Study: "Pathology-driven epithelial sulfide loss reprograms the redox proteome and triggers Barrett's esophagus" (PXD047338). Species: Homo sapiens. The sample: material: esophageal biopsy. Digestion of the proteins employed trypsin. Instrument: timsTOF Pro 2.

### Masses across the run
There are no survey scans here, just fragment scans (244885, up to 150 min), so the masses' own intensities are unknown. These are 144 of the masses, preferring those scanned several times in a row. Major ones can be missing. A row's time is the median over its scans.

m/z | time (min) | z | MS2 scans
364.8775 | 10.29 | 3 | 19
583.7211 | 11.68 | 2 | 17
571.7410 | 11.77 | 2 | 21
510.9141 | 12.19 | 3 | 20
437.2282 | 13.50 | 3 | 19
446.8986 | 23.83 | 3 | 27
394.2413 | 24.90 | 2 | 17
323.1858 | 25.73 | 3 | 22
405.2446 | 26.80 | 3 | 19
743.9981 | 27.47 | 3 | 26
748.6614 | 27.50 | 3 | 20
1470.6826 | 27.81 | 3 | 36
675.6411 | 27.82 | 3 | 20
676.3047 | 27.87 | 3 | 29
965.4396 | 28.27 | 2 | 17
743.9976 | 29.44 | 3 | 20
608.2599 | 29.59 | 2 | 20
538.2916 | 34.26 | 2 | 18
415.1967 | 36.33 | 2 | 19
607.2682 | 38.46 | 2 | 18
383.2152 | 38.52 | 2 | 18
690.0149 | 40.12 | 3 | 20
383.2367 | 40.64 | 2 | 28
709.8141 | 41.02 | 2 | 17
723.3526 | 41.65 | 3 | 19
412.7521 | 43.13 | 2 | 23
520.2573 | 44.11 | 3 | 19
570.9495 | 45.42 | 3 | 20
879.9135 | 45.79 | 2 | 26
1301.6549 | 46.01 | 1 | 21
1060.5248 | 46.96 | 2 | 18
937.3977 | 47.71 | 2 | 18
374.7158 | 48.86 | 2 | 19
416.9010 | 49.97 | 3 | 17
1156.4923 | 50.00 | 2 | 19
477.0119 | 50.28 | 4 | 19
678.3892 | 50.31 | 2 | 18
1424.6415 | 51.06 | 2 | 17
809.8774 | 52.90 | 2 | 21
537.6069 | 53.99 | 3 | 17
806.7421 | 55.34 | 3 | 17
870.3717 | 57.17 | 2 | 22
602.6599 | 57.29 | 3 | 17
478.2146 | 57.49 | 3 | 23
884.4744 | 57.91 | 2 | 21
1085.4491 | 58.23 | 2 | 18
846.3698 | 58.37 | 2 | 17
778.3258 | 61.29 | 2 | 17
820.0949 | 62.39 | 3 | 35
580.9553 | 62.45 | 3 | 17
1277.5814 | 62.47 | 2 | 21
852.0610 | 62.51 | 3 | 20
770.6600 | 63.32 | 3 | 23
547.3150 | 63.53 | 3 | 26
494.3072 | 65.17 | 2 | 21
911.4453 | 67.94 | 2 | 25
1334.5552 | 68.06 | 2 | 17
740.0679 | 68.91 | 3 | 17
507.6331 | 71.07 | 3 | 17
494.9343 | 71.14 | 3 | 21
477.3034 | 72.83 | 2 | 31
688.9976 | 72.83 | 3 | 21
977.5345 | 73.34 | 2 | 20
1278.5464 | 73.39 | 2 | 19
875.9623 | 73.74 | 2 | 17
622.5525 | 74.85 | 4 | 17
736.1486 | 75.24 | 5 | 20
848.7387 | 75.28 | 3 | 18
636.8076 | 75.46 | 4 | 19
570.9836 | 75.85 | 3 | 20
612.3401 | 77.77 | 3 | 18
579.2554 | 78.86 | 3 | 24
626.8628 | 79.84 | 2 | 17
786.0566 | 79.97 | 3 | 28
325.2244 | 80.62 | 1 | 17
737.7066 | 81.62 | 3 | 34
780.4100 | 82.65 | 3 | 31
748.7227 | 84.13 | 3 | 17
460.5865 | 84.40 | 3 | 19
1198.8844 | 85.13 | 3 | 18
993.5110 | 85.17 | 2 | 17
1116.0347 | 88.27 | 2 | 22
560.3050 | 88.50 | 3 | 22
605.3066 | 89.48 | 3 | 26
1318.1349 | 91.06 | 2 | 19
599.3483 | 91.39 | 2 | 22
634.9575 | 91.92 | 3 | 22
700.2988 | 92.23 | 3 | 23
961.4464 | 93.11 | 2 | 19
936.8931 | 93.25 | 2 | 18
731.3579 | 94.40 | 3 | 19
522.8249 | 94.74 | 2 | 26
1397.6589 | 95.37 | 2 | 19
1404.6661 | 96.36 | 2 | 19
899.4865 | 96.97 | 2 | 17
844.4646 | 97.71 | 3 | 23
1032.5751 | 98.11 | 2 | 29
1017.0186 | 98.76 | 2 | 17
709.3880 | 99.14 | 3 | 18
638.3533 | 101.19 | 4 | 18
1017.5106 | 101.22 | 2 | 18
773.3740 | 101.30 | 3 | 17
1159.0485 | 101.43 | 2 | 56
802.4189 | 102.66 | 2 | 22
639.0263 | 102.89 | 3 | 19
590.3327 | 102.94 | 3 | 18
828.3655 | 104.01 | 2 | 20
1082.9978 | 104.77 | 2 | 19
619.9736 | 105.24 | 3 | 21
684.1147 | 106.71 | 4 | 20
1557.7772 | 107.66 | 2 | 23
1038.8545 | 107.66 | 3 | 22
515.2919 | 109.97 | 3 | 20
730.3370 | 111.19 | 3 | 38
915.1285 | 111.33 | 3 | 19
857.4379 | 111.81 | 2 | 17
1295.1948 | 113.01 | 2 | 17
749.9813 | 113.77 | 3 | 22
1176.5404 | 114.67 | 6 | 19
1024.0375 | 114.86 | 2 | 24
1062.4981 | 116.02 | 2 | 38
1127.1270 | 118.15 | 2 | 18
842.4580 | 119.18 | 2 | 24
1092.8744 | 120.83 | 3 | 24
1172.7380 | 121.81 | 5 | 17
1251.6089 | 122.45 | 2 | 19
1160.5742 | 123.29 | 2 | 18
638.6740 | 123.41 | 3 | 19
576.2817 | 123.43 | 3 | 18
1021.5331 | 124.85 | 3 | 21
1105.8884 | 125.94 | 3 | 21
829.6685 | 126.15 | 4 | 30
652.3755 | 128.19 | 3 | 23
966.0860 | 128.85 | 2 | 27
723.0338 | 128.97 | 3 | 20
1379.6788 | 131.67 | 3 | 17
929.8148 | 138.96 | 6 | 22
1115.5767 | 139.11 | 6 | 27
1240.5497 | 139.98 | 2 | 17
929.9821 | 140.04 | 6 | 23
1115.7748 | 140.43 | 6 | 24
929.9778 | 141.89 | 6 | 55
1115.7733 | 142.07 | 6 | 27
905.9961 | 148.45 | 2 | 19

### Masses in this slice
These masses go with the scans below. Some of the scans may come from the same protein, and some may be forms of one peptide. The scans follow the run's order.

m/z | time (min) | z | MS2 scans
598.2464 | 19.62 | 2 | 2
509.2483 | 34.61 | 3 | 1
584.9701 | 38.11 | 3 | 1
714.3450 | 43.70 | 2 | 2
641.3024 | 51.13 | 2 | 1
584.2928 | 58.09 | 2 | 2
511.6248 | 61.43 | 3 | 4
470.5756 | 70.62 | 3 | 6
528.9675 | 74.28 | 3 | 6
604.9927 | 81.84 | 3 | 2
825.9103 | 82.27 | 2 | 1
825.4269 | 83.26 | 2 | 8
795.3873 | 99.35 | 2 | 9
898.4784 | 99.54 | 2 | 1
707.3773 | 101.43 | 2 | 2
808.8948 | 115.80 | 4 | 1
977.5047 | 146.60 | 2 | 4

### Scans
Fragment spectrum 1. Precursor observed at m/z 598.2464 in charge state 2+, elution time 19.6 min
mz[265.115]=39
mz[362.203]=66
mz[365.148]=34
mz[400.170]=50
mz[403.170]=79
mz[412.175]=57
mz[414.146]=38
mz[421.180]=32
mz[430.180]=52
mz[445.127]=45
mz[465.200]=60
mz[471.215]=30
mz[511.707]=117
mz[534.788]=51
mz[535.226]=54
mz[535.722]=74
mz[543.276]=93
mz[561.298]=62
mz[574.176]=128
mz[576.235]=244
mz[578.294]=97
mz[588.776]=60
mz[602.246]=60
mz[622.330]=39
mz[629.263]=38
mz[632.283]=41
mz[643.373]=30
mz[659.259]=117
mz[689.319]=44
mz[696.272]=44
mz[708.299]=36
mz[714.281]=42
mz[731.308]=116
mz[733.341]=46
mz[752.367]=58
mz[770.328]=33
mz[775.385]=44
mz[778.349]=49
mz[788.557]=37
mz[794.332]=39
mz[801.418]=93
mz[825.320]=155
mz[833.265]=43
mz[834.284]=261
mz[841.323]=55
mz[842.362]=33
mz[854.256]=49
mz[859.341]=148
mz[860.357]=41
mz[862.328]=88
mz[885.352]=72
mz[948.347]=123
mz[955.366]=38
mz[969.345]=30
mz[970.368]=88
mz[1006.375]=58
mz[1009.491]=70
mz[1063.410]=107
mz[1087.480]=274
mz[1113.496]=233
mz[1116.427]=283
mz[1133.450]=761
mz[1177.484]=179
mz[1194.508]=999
Peak assignments: none made
Match: no confident match

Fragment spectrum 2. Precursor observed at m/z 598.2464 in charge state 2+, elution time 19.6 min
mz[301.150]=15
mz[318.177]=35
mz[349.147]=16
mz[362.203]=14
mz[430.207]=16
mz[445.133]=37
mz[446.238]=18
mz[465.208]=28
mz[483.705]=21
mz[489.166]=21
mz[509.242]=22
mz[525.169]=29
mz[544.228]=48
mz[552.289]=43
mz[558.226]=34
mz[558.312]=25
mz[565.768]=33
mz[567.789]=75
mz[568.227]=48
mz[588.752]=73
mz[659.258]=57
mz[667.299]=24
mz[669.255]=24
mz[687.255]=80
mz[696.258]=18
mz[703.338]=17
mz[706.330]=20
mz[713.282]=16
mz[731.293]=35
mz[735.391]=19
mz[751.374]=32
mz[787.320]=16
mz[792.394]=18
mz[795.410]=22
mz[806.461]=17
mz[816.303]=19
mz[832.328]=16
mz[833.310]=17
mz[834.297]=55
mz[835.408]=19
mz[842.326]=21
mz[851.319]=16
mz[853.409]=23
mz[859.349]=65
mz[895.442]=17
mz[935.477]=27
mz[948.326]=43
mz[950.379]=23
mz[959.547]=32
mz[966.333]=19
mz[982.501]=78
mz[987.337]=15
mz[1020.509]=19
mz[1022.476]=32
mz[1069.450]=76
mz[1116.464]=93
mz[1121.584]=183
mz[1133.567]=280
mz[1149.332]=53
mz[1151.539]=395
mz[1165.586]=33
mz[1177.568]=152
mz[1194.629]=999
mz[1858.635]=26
Peak assignments: none made
Match: no confident match

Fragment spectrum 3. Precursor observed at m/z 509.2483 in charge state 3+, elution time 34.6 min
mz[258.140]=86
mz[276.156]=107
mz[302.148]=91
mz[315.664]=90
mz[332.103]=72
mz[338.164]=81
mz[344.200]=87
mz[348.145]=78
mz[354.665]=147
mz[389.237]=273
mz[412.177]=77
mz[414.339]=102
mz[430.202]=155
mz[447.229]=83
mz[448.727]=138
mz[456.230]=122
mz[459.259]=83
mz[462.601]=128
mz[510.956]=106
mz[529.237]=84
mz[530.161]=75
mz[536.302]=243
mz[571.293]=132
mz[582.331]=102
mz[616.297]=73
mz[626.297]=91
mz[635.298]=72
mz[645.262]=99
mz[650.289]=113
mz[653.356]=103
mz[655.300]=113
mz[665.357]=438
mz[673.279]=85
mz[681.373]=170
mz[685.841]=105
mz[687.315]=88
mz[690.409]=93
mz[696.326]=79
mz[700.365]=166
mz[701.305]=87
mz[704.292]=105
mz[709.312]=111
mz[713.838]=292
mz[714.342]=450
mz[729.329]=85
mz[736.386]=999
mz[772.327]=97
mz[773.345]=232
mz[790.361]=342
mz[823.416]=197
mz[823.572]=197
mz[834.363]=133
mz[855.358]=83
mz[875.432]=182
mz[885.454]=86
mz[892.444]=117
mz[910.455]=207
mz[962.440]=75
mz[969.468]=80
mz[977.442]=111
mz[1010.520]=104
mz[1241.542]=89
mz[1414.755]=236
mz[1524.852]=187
Peak assignments:
258.14  y2-18
276.16  y2
389.24  y3
536.30  y4
616.30  b6
665.36  y5
713.84  y13^2
714.34  y13^2 isotope
736.39  y6
773.35  b8-17
790.36  b8
823.42  y7
892.44  y8-18
910.46  y8
1241.54  y11
Match: VGKEDSSSAEFLEK, 99%

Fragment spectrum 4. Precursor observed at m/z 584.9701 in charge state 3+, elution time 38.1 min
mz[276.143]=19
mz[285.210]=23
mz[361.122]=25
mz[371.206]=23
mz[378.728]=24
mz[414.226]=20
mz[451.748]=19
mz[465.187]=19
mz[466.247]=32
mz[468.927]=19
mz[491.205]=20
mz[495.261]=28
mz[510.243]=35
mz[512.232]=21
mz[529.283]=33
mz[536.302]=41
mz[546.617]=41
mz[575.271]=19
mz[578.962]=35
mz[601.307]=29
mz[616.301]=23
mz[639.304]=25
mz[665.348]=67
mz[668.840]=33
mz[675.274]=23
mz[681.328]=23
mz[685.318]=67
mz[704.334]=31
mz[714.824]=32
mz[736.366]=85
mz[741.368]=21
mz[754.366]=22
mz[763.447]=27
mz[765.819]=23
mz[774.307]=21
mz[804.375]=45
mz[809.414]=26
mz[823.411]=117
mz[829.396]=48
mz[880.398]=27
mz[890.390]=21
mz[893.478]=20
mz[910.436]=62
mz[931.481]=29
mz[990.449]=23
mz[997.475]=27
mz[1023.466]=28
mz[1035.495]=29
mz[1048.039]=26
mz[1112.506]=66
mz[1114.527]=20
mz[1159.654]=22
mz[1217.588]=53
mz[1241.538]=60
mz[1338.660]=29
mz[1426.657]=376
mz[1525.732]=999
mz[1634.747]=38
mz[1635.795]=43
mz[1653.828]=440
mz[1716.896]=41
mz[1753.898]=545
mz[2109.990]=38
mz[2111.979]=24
Relative to scan 3, the neutral mass is about 227.17 Da heavier. Recurring here: scan 3's y4, y5, y7, y8 and y11.
Peak assignments:
536.30  y4
578.96  prec-18^3
665.35  y5
685.32  y12^2
736.37  y6
754.37  y14-18^2
823.41  y7
910.44  y8
997.48  y9
1112.51  y10
1217.59  b12
1241.54  y11
1426.66  y13
1525.73  y14
1635.80  y15-18
1653.83  y15
Match: VKVGKEDSSSAEFLEK, 99%

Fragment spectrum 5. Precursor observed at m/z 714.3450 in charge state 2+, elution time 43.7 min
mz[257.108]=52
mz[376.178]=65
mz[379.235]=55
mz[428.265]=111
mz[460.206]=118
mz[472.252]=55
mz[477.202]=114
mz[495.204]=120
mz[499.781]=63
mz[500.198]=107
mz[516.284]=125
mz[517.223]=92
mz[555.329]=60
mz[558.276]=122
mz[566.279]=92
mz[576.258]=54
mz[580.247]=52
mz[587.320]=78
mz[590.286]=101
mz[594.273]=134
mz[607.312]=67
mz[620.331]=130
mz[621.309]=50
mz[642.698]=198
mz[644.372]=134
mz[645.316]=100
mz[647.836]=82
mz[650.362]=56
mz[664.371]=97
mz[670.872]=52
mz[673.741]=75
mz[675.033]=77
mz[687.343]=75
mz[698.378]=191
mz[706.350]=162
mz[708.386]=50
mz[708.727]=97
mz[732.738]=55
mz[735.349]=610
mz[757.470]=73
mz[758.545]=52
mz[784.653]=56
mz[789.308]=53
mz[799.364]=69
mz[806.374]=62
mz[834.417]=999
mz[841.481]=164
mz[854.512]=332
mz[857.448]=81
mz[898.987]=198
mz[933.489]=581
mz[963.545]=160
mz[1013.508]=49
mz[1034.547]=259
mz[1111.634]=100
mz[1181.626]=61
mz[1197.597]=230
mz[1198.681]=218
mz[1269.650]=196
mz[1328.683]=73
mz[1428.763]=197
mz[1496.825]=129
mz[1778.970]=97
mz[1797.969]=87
Peak assignments:
477.20  b4-18
495.20  b4
566.28  a5
576.26  b5-18
594.27  b5
620.33  y6
735.35  y7
834.42  y8
933.49  y9
1034.55  y10
1197.60  y11
Match: TEYTVVDESSVAK, 99%

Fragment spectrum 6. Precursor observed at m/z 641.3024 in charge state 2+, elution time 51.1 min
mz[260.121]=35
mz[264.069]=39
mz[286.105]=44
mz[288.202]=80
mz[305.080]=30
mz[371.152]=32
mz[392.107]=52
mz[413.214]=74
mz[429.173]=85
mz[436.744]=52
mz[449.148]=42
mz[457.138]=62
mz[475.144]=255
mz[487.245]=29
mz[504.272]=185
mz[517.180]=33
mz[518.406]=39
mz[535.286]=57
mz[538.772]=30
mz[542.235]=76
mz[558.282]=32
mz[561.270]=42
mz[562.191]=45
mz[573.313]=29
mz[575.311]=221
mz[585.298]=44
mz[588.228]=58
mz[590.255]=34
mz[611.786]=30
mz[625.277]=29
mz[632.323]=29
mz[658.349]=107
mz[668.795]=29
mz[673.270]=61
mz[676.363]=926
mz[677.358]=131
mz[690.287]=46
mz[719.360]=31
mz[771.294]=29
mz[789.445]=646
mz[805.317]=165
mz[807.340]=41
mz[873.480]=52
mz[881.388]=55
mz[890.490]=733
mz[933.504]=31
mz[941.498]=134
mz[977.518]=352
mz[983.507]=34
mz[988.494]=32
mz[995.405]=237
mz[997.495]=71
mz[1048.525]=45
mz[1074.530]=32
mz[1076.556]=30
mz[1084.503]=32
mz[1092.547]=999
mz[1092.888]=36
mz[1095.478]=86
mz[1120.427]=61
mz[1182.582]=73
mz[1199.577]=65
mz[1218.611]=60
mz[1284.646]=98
Peak assignments:
260.12  int TAS
288.20  y2
305.08  b2
392.11  b3
436.74  y8-18^2
475.14  b4-18
487.25  y4-17
504.27  y4
558.28  y5-17
575.31  y5
588.23  b5-18
658.35  y6-18
676.36  y6
789.45  y7
873.48  y8-17
890.49  y8
977.52  y9
1074.53  y10-18
1092.55  y10
Match: [+42.0106]-M[+15.9949]DSTLTASEIR, 99%

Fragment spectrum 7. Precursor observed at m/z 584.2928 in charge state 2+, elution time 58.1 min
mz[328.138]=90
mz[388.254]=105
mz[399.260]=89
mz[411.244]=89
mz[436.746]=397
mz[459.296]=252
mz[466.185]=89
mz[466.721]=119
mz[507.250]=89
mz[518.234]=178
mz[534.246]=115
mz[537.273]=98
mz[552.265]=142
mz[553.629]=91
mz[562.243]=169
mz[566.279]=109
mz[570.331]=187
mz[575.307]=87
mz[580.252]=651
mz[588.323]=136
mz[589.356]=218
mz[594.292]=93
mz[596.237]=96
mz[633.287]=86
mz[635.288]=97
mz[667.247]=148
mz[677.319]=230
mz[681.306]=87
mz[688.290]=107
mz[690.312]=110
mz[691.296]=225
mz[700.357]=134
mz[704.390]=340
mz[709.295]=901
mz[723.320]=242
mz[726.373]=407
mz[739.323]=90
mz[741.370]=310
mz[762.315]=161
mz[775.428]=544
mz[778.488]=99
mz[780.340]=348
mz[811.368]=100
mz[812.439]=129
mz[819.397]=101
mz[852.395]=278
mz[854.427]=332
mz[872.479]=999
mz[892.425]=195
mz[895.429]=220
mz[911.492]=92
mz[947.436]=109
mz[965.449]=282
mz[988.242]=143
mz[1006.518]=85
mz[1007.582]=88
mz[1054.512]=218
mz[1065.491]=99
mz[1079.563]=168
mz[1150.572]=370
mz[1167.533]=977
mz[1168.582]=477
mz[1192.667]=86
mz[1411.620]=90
Peak assignments:
388.25  y3
459.30  y4
552.27  a5
562.24  b5-18
570.33  y5-18
580.25  b5
681.31  a6
691.30  b6-18
709.30  b6
723.32  y6-18
762.32  b7-18
780.34  b7
854.43  y7
965.45  y8-18
1054.51  y9
Match: LAELEEALQK plus an aluminium ion in place of three protons (+23.958 Da), site not determined, 90%

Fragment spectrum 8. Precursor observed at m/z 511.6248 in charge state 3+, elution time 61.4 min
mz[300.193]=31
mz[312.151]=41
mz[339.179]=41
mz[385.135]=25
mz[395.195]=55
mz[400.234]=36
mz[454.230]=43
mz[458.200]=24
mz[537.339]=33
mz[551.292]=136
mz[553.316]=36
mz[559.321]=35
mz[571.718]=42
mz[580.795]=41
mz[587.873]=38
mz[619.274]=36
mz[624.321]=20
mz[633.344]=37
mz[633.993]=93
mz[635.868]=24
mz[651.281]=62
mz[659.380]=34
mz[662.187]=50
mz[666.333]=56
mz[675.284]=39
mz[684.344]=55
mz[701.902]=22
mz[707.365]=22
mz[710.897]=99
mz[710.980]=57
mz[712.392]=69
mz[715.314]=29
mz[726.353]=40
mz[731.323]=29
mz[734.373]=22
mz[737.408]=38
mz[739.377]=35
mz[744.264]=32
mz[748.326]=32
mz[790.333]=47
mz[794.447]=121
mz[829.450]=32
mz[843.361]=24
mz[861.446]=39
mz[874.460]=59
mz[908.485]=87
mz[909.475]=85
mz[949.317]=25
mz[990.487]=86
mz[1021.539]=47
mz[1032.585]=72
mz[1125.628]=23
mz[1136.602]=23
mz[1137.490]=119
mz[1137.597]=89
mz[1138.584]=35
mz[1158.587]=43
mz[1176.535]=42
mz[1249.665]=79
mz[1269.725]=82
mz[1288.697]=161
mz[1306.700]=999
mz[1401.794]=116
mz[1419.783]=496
Peak assignments:
666.33  y5
794.45  y6
908.49  y7
1136.60  y9
1249.67  y10
1288.70  y11-18
1306.70  y11
1401.79  y12-18
1419.78  y12
Match: IIGIDLNKDKFEK, 98%

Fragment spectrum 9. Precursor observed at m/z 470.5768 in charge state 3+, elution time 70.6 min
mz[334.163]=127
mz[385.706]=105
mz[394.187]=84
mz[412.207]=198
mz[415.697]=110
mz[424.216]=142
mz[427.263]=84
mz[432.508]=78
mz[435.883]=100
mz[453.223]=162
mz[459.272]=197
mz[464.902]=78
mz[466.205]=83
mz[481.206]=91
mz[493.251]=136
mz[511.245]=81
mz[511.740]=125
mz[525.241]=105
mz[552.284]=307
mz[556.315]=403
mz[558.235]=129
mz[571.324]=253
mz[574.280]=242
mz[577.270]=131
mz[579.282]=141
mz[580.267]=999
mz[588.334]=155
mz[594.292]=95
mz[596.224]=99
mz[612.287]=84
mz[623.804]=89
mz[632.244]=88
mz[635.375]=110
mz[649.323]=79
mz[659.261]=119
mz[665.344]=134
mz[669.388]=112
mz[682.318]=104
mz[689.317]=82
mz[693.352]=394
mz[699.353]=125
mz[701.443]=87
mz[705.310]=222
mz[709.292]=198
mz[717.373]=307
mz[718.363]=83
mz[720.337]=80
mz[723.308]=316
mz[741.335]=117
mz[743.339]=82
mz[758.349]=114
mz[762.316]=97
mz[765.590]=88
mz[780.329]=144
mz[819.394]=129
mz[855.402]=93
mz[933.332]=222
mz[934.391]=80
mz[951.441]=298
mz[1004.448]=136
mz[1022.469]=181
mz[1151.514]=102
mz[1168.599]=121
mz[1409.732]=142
Peak assignments:
427.26  b4
464.90  prec-17^3
511.74  b9^2
556.32  b5
588.33  y5
623.80  b11-17^2
669.39  b6
741.34  y6
951.44  b8
1004.45  b9-18
1022.47  b9
Match: NKLAELEEALQK + an aluminium ion in place of three protons (+23.958 Da) (site open), 90%

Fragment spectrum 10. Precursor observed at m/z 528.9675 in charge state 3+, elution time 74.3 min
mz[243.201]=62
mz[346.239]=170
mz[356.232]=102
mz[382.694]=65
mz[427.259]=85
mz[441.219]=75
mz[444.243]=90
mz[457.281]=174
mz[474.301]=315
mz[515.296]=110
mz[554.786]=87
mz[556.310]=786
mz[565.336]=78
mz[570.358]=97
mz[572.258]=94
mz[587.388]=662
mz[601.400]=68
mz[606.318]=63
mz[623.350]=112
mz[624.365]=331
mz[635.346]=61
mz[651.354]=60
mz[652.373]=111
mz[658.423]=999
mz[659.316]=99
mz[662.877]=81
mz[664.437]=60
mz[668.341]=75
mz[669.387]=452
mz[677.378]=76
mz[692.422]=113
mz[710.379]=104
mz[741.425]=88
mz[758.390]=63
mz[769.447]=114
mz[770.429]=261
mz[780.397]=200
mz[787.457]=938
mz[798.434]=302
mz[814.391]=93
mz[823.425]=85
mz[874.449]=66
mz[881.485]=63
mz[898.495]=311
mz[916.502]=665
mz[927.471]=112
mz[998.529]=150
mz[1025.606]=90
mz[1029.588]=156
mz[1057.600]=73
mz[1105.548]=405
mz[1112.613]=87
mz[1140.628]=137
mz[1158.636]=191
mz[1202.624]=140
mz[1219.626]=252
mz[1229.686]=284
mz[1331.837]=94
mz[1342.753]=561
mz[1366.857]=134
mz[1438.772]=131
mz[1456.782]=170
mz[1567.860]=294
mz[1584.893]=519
Compared with scan 9, this peptide measures about 175.17 Da heavier. Recurring here: scan 9's b4, b5 and b6. Shifted by that mass: that scan's y6 to 916.50 (y8 here).
Peak assignments:
346.24  y3
356.23  b3
427.26  b4
457.28  y4-17
474.30  y4
515.30  y9^2
556.31  b5
570.36  y5-17
587.39  y5
652.37  b6-17
658.42  y6
662.88  y12-18^2
669.39  b6
769.45  y7-18
770.43  y7-17
787.46  y7
798.43  b7
898.50  y8-18
916.50  y8
927.47  b8
998.53  b9
1029.59  y9
1140.63  y10-18
1158.64  y10
1229.69  y11
1342.75  y12
1438.77  b13
1584.89  prec
Match: NKLAELEEALQKAK, 99%

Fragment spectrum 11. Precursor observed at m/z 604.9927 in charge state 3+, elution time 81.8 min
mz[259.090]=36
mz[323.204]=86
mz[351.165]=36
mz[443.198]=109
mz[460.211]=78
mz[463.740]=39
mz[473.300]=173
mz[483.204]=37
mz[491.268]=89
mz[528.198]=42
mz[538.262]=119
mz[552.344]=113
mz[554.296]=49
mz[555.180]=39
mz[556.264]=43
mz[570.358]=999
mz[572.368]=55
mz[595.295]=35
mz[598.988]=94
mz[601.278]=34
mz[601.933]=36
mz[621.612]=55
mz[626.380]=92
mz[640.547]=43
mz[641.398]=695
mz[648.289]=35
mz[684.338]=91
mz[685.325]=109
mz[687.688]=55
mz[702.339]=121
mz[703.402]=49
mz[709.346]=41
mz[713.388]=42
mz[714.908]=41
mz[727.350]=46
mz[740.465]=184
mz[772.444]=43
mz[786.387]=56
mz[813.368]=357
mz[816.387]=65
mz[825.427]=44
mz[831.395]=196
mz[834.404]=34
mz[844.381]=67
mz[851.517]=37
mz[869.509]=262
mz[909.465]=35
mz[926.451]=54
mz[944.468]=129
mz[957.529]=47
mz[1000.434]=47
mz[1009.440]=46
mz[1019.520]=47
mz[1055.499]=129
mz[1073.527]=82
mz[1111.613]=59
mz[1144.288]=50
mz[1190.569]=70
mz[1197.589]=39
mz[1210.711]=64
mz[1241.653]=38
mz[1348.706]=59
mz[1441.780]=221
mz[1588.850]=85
Peak assignments:
259.09  int EE
323.20  int PPK
443.20  b4-17
460.21  b4
473.30  y4
552.34  y5-18
570.36  y5
598.99  prec-18^3
641.40  y6
684.34  b6-18
685.33  b6-17
702.34  b6
740.47  y7
813.37  b7-18
825.43  b15-17^2
831.40  b7
869.51  y8
926.45  b8-18
944.47  b8
1055.50  b9-18
1073.53  b9
Match: QPFSIEEIEVAPPKTK, 99%

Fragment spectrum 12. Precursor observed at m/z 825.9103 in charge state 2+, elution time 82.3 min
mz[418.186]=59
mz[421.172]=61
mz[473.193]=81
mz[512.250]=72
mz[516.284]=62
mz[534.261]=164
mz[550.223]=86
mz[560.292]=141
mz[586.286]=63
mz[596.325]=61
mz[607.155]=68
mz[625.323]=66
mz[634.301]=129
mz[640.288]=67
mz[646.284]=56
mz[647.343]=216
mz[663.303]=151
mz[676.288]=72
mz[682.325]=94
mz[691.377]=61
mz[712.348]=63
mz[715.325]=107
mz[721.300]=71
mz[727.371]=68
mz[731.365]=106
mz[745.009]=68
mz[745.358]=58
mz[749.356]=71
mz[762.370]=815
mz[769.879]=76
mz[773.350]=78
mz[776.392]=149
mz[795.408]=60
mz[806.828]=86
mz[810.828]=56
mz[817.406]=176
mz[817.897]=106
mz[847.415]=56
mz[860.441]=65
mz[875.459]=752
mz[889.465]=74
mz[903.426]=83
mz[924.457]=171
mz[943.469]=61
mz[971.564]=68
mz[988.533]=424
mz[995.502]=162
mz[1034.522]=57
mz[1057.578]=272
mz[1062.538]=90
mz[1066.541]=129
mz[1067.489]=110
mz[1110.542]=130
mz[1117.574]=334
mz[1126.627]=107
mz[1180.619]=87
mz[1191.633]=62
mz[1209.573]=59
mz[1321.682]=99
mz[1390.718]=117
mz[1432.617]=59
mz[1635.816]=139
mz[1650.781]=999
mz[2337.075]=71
Peak assignments:
421.17  int SEGF
534.26  b5
647.34  y6
663.30  b6
745.36  y7-17
762.37  y7
776.39  b7
817.41  prec-17^2
875.46  y8
889.47  b8
988.53  y9
1117.57  y10
1321.68  y12
Match: ISEGFELLN[+0.9840]SGQSIR, 85%

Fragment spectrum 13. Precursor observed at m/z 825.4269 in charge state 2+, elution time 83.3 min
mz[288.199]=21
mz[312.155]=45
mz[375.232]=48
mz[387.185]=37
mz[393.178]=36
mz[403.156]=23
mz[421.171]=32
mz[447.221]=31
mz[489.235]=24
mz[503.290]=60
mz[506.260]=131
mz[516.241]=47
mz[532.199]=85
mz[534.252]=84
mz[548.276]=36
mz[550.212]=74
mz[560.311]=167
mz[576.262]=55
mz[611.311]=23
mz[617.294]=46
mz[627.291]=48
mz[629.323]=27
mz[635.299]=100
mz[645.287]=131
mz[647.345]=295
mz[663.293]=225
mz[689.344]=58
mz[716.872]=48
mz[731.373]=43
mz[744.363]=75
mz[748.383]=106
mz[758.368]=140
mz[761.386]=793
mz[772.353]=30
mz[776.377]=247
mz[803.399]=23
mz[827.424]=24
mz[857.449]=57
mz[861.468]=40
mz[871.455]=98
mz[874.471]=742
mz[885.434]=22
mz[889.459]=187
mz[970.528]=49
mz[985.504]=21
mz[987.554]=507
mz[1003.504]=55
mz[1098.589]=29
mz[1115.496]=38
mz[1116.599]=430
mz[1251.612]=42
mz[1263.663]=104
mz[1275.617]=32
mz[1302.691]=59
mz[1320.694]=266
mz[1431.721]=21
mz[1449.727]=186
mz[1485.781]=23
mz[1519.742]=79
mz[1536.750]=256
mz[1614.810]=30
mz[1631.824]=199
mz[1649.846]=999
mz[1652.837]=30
Relative to scan 12, this peptide measures about 0.97 Da lighter. Shared peaks include that scan's b5, b6, b7, b8 and y6. Shifted by that mass: scan 12's y7 to 761.39, y9 to 987.55, y10 to 1116.60, y12 to 1320.69.
Peak assignments:
288.20  y2
312.16  b3-18
375.23  y3
387.19  b4
421.17  int SEGF
447.22  int GFEL
503.29  y4
506.26  a5
516.24  b5-18
534.25  b5
560.31  y5
635.30  a6
645.29  b6-18
647.35  y6
663.29  b6
744.36  y7-17
748.38  a7
758.37  b7-18
761.39  y7
776.38  b7
857.45  y8-17
861.47  a8
871.46  b8-18
874.47  y8
889.46  b8
970.53  y9-17
985.50  b9-18
987.55  y9
1003.50  b9
1098.59  y10-18
1116.60  y10
1263.66  y11
1275.62  b12
1320.69  y12
1431.72  y13-18
1449.73  y13
1519.74  y14-17
1536.75  y14
1649.85  prec
Match: ISEGFELLNSGQSIR, 99%

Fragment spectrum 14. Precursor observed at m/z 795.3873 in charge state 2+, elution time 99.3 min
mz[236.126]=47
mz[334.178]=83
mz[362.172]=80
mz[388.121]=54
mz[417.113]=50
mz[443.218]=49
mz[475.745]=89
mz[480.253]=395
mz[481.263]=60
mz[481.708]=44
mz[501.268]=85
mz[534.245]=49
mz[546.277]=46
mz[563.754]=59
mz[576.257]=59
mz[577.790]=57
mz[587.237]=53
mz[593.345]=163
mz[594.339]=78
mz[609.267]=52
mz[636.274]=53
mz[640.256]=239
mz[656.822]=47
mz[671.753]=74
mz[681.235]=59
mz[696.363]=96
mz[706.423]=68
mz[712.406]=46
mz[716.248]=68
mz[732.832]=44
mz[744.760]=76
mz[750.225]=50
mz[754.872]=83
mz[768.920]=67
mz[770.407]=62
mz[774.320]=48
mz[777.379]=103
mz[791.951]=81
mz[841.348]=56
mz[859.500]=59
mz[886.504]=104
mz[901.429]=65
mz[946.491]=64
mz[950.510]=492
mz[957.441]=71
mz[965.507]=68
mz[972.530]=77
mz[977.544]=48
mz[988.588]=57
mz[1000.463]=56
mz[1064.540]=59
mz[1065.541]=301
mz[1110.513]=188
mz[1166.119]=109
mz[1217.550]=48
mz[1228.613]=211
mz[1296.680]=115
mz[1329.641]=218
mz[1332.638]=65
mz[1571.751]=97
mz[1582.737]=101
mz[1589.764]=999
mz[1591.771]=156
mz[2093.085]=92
Peak assignments:
334.18  a3
362.17  b3
480.25  y4
593.35  y5
640.26  b5
656.82  y11-17^2
706.42  y6
886.50  y8-64
950.51  y8
1065.54  y9
1110.51  b9
1228.61  y10
1329.64  y11
1589.76  prec
Match: M[+15.9949]LTYDPM[+15.9949]LLFTGR, 99%

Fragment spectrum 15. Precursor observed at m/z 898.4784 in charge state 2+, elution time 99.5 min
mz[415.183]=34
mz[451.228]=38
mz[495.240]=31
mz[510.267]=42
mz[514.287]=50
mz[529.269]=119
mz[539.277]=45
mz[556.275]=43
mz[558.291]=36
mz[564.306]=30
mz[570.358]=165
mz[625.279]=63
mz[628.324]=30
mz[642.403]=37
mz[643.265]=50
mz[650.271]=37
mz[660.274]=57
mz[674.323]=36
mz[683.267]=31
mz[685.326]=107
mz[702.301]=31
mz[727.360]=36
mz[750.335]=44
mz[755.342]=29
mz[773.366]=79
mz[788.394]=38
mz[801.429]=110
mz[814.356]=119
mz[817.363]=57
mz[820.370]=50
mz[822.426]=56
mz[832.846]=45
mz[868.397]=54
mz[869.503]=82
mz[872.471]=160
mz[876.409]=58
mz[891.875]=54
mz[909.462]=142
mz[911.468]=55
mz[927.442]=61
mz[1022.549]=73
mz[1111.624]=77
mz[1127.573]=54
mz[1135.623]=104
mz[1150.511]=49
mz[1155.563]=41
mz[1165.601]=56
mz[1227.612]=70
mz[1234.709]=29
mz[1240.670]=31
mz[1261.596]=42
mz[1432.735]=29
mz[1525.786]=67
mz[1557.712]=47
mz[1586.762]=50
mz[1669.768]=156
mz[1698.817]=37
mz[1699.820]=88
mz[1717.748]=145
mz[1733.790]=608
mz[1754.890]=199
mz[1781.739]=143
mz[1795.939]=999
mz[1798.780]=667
Relative to scan 11, the neutral mass is about 17.01 Da lighter. The peaks in common include that scan's y5 and y8. Shifted by that mass: scan 11's b8 to 927.44.
Peak assignments:
556.28  b5
570.36  y5
814.36  b7
869.50  y8
927.44  b8
1111.62  y10
1155.56  b10
1240.67  y11
1795.94  prec
Match: [-17.0265]-QPFSIEEIEVAPPKTK, 90%

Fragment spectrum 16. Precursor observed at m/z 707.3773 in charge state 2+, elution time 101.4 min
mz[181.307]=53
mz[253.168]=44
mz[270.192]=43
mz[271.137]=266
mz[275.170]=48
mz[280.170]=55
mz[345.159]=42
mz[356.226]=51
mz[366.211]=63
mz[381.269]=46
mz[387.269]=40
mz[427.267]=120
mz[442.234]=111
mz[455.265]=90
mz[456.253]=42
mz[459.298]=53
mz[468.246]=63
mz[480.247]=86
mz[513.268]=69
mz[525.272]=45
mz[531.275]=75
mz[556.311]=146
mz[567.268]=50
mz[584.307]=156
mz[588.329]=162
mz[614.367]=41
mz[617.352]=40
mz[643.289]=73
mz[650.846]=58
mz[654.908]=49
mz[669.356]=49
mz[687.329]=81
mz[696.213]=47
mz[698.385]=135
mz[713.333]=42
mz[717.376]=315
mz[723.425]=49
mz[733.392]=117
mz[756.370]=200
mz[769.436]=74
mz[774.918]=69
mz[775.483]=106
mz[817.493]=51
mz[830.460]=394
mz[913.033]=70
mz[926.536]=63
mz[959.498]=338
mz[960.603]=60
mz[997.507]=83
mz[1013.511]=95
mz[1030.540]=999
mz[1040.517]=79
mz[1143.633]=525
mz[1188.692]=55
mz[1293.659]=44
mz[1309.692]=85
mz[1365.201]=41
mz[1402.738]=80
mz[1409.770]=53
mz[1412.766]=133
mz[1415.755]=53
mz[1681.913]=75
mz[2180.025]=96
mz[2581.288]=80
Peak assignments:
271.14  b2
275.17  y2
356.23  a3
366.21  b3-18
427.27  a4
455.27  b4
459.30  y4
480.25  y8^2
556.31  a5
567.27  b5-17
584.31  b5
588.33  y5
698.39  prec-18^2
717.38  y6
830.46  y7
959.50  y8
1013.51  y9-17
1030.54  y9
1143.63  y10
Match: NK[+27.9949]LAELEEALQK, 85%

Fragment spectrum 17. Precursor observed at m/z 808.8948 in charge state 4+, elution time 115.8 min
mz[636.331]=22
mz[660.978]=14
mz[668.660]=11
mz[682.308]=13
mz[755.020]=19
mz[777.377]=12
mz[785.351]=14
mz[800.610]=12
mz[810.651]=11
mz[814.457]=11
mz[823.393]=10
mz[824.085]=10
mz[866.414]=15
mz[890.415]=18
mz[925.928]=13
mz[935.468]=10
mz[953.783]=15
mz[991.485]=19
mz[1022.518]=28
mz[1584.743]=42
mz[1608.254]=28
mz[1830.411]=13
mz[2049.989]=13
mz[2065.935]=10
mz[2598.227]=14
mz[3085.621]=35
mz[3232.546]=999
Peak assignments:
636.33  y6
823.39  b21^3
866.41  b22^3
935.47  y9
953.78  y25^3
991.49  y26^3
1022.52  y10
3232.55  prec
Match: M[+15.9949]LLNDFLNDQNRDKNSIYSGLEAFGDVK, 60%

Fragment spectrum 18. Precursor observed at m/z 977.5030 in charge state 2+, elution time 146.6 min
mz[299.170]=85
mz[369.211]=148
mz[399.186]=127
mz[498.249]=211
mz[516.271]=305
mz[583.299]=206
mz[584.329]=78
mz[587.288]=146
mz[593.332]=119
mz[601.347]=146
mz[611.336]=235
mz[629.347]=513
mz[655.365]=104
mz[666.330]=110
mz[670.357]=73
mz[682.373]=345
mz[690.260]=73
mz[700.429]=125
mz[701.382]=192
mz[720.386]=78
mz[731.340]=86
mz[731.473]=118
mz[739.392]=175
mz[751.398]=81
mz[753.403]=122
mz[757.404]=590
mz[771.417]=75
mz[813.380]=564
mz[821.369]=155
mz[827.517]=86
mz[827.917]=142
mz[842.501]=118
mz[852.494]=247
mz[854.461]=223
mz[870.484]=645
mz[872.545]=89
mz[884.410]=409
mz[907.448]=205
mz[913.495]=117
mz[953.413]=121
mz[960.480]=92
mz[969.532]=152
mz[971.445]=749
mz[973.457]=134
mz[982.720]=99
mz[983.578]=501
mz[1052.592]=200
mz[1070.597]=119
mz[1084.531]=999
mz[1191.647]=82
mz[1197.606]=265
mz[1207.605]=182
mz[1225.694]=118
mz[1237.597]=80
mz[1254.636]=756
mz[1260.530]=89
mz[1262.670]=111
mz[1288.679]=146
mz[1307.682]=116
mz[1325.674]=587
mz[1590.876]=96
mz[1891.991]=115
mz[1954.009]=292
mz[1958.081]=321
Peak assignments:
369.21  b4-18
498.25  b5-18
516.27  b5
611.34  b6-18
629.35  b6
666.33  y5
682.37  b7-18
739.39  b8-18
757.40  b8
813.38  y6
827.92  y15^2
852.49  b9-18
870.48  b9
884.41  y7
907.45  y8-64
971.45  y8
983.58  b10
1052.59  b11-18
1070.60  b11
1084.53  y9
1197.61  y10
1237.60  y11-17
1254.64  y11
1288.68  b13
1307.68  y12-18
1325.67  y12
1954.01  prec
Match: SIVSELAGLLSAM[+15.9949]EYVQK, 99%

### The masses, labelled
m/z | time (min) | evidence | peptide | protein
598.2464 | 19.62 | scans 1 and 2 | unlabelled | -
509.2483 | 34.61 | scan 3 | VGKEDSSSAEFLEK | SNX1
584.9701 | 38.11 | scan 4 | VKVGKEDSSSAEFLEK | SNX1
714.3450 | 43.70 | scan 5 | TEYTVVDESSVAK | ADH7
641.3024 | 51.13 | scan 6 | [+42.0106]-M[+15.9949]DSTLTASEIR | AARS1
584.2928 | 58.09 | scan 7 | LAELEEALQK with an aluminium ion in place of three protons (+23.958 Da) (unlocalised) | KRT5 (or a close relative), a contaminant
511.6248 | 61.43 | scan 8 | IIGIDLNKDKFEK | ADH7
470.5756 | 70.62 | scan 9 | NKLAELEEALQK with an aluminium ion in place of three protons (+23.958 Da); the site is not settled | KRT5 (or a close relative), a contaminant
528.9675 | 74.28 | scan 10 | NKLAELEEALQKAK | KRT5 (or a close relative), a contaminant
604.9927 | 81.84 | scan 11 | QPFSIEEIEVAPPKTK | ADH7
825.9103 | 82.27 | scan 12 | ISEGFELLN[+0.9840]SGQSIR | ADH7
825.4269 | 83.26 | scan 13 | ISEGFELLNSGQSIR | ADH7
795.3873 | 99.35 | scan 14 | M[+15.9949]LTYDPM[+15.9949]LLFTGR | ADH7
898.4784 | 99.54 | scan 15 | [-17.0265]-QPFSIEEIEVAPPKTK | ADH7
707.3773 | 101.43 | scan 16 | NK[+27.9949]LAELEEALQK | KRT5 (or a close relative), a contaminant
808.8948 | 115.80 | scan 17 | M[+15.9949]LLNDFLNDQNRDKNSIYSGLEAFGDVK (uncertain) | HMGCS1, if the peptide is right
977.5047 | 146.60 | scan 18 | SIVSELAGLLSAM[+15.9949]EYVQK | STAT3

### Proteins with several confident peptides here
- Scans 3 and 4: 2 peptides of Sorting nexin-1 (SNX1, Q13596). These scans cover residues 222-237 of its 522 residues.
- Scans 5, 8, 11, 12, 13, 14 and 15: 5 peptides of All-trans-retinol dehydrogenase [NAD(+)] ADH7 (ADH7, P40394). These scans cover residues 32-47, 159-171, 231-243, 312-324 and 367-381 of its 386 residues.
- Scans 7, 9, 10 and 16: 3 peptides of Keratin, type II cytoskeletal 5 (KRT5, P13647), a common contaminant. These scans cover residues 430-443 of its 590 residues.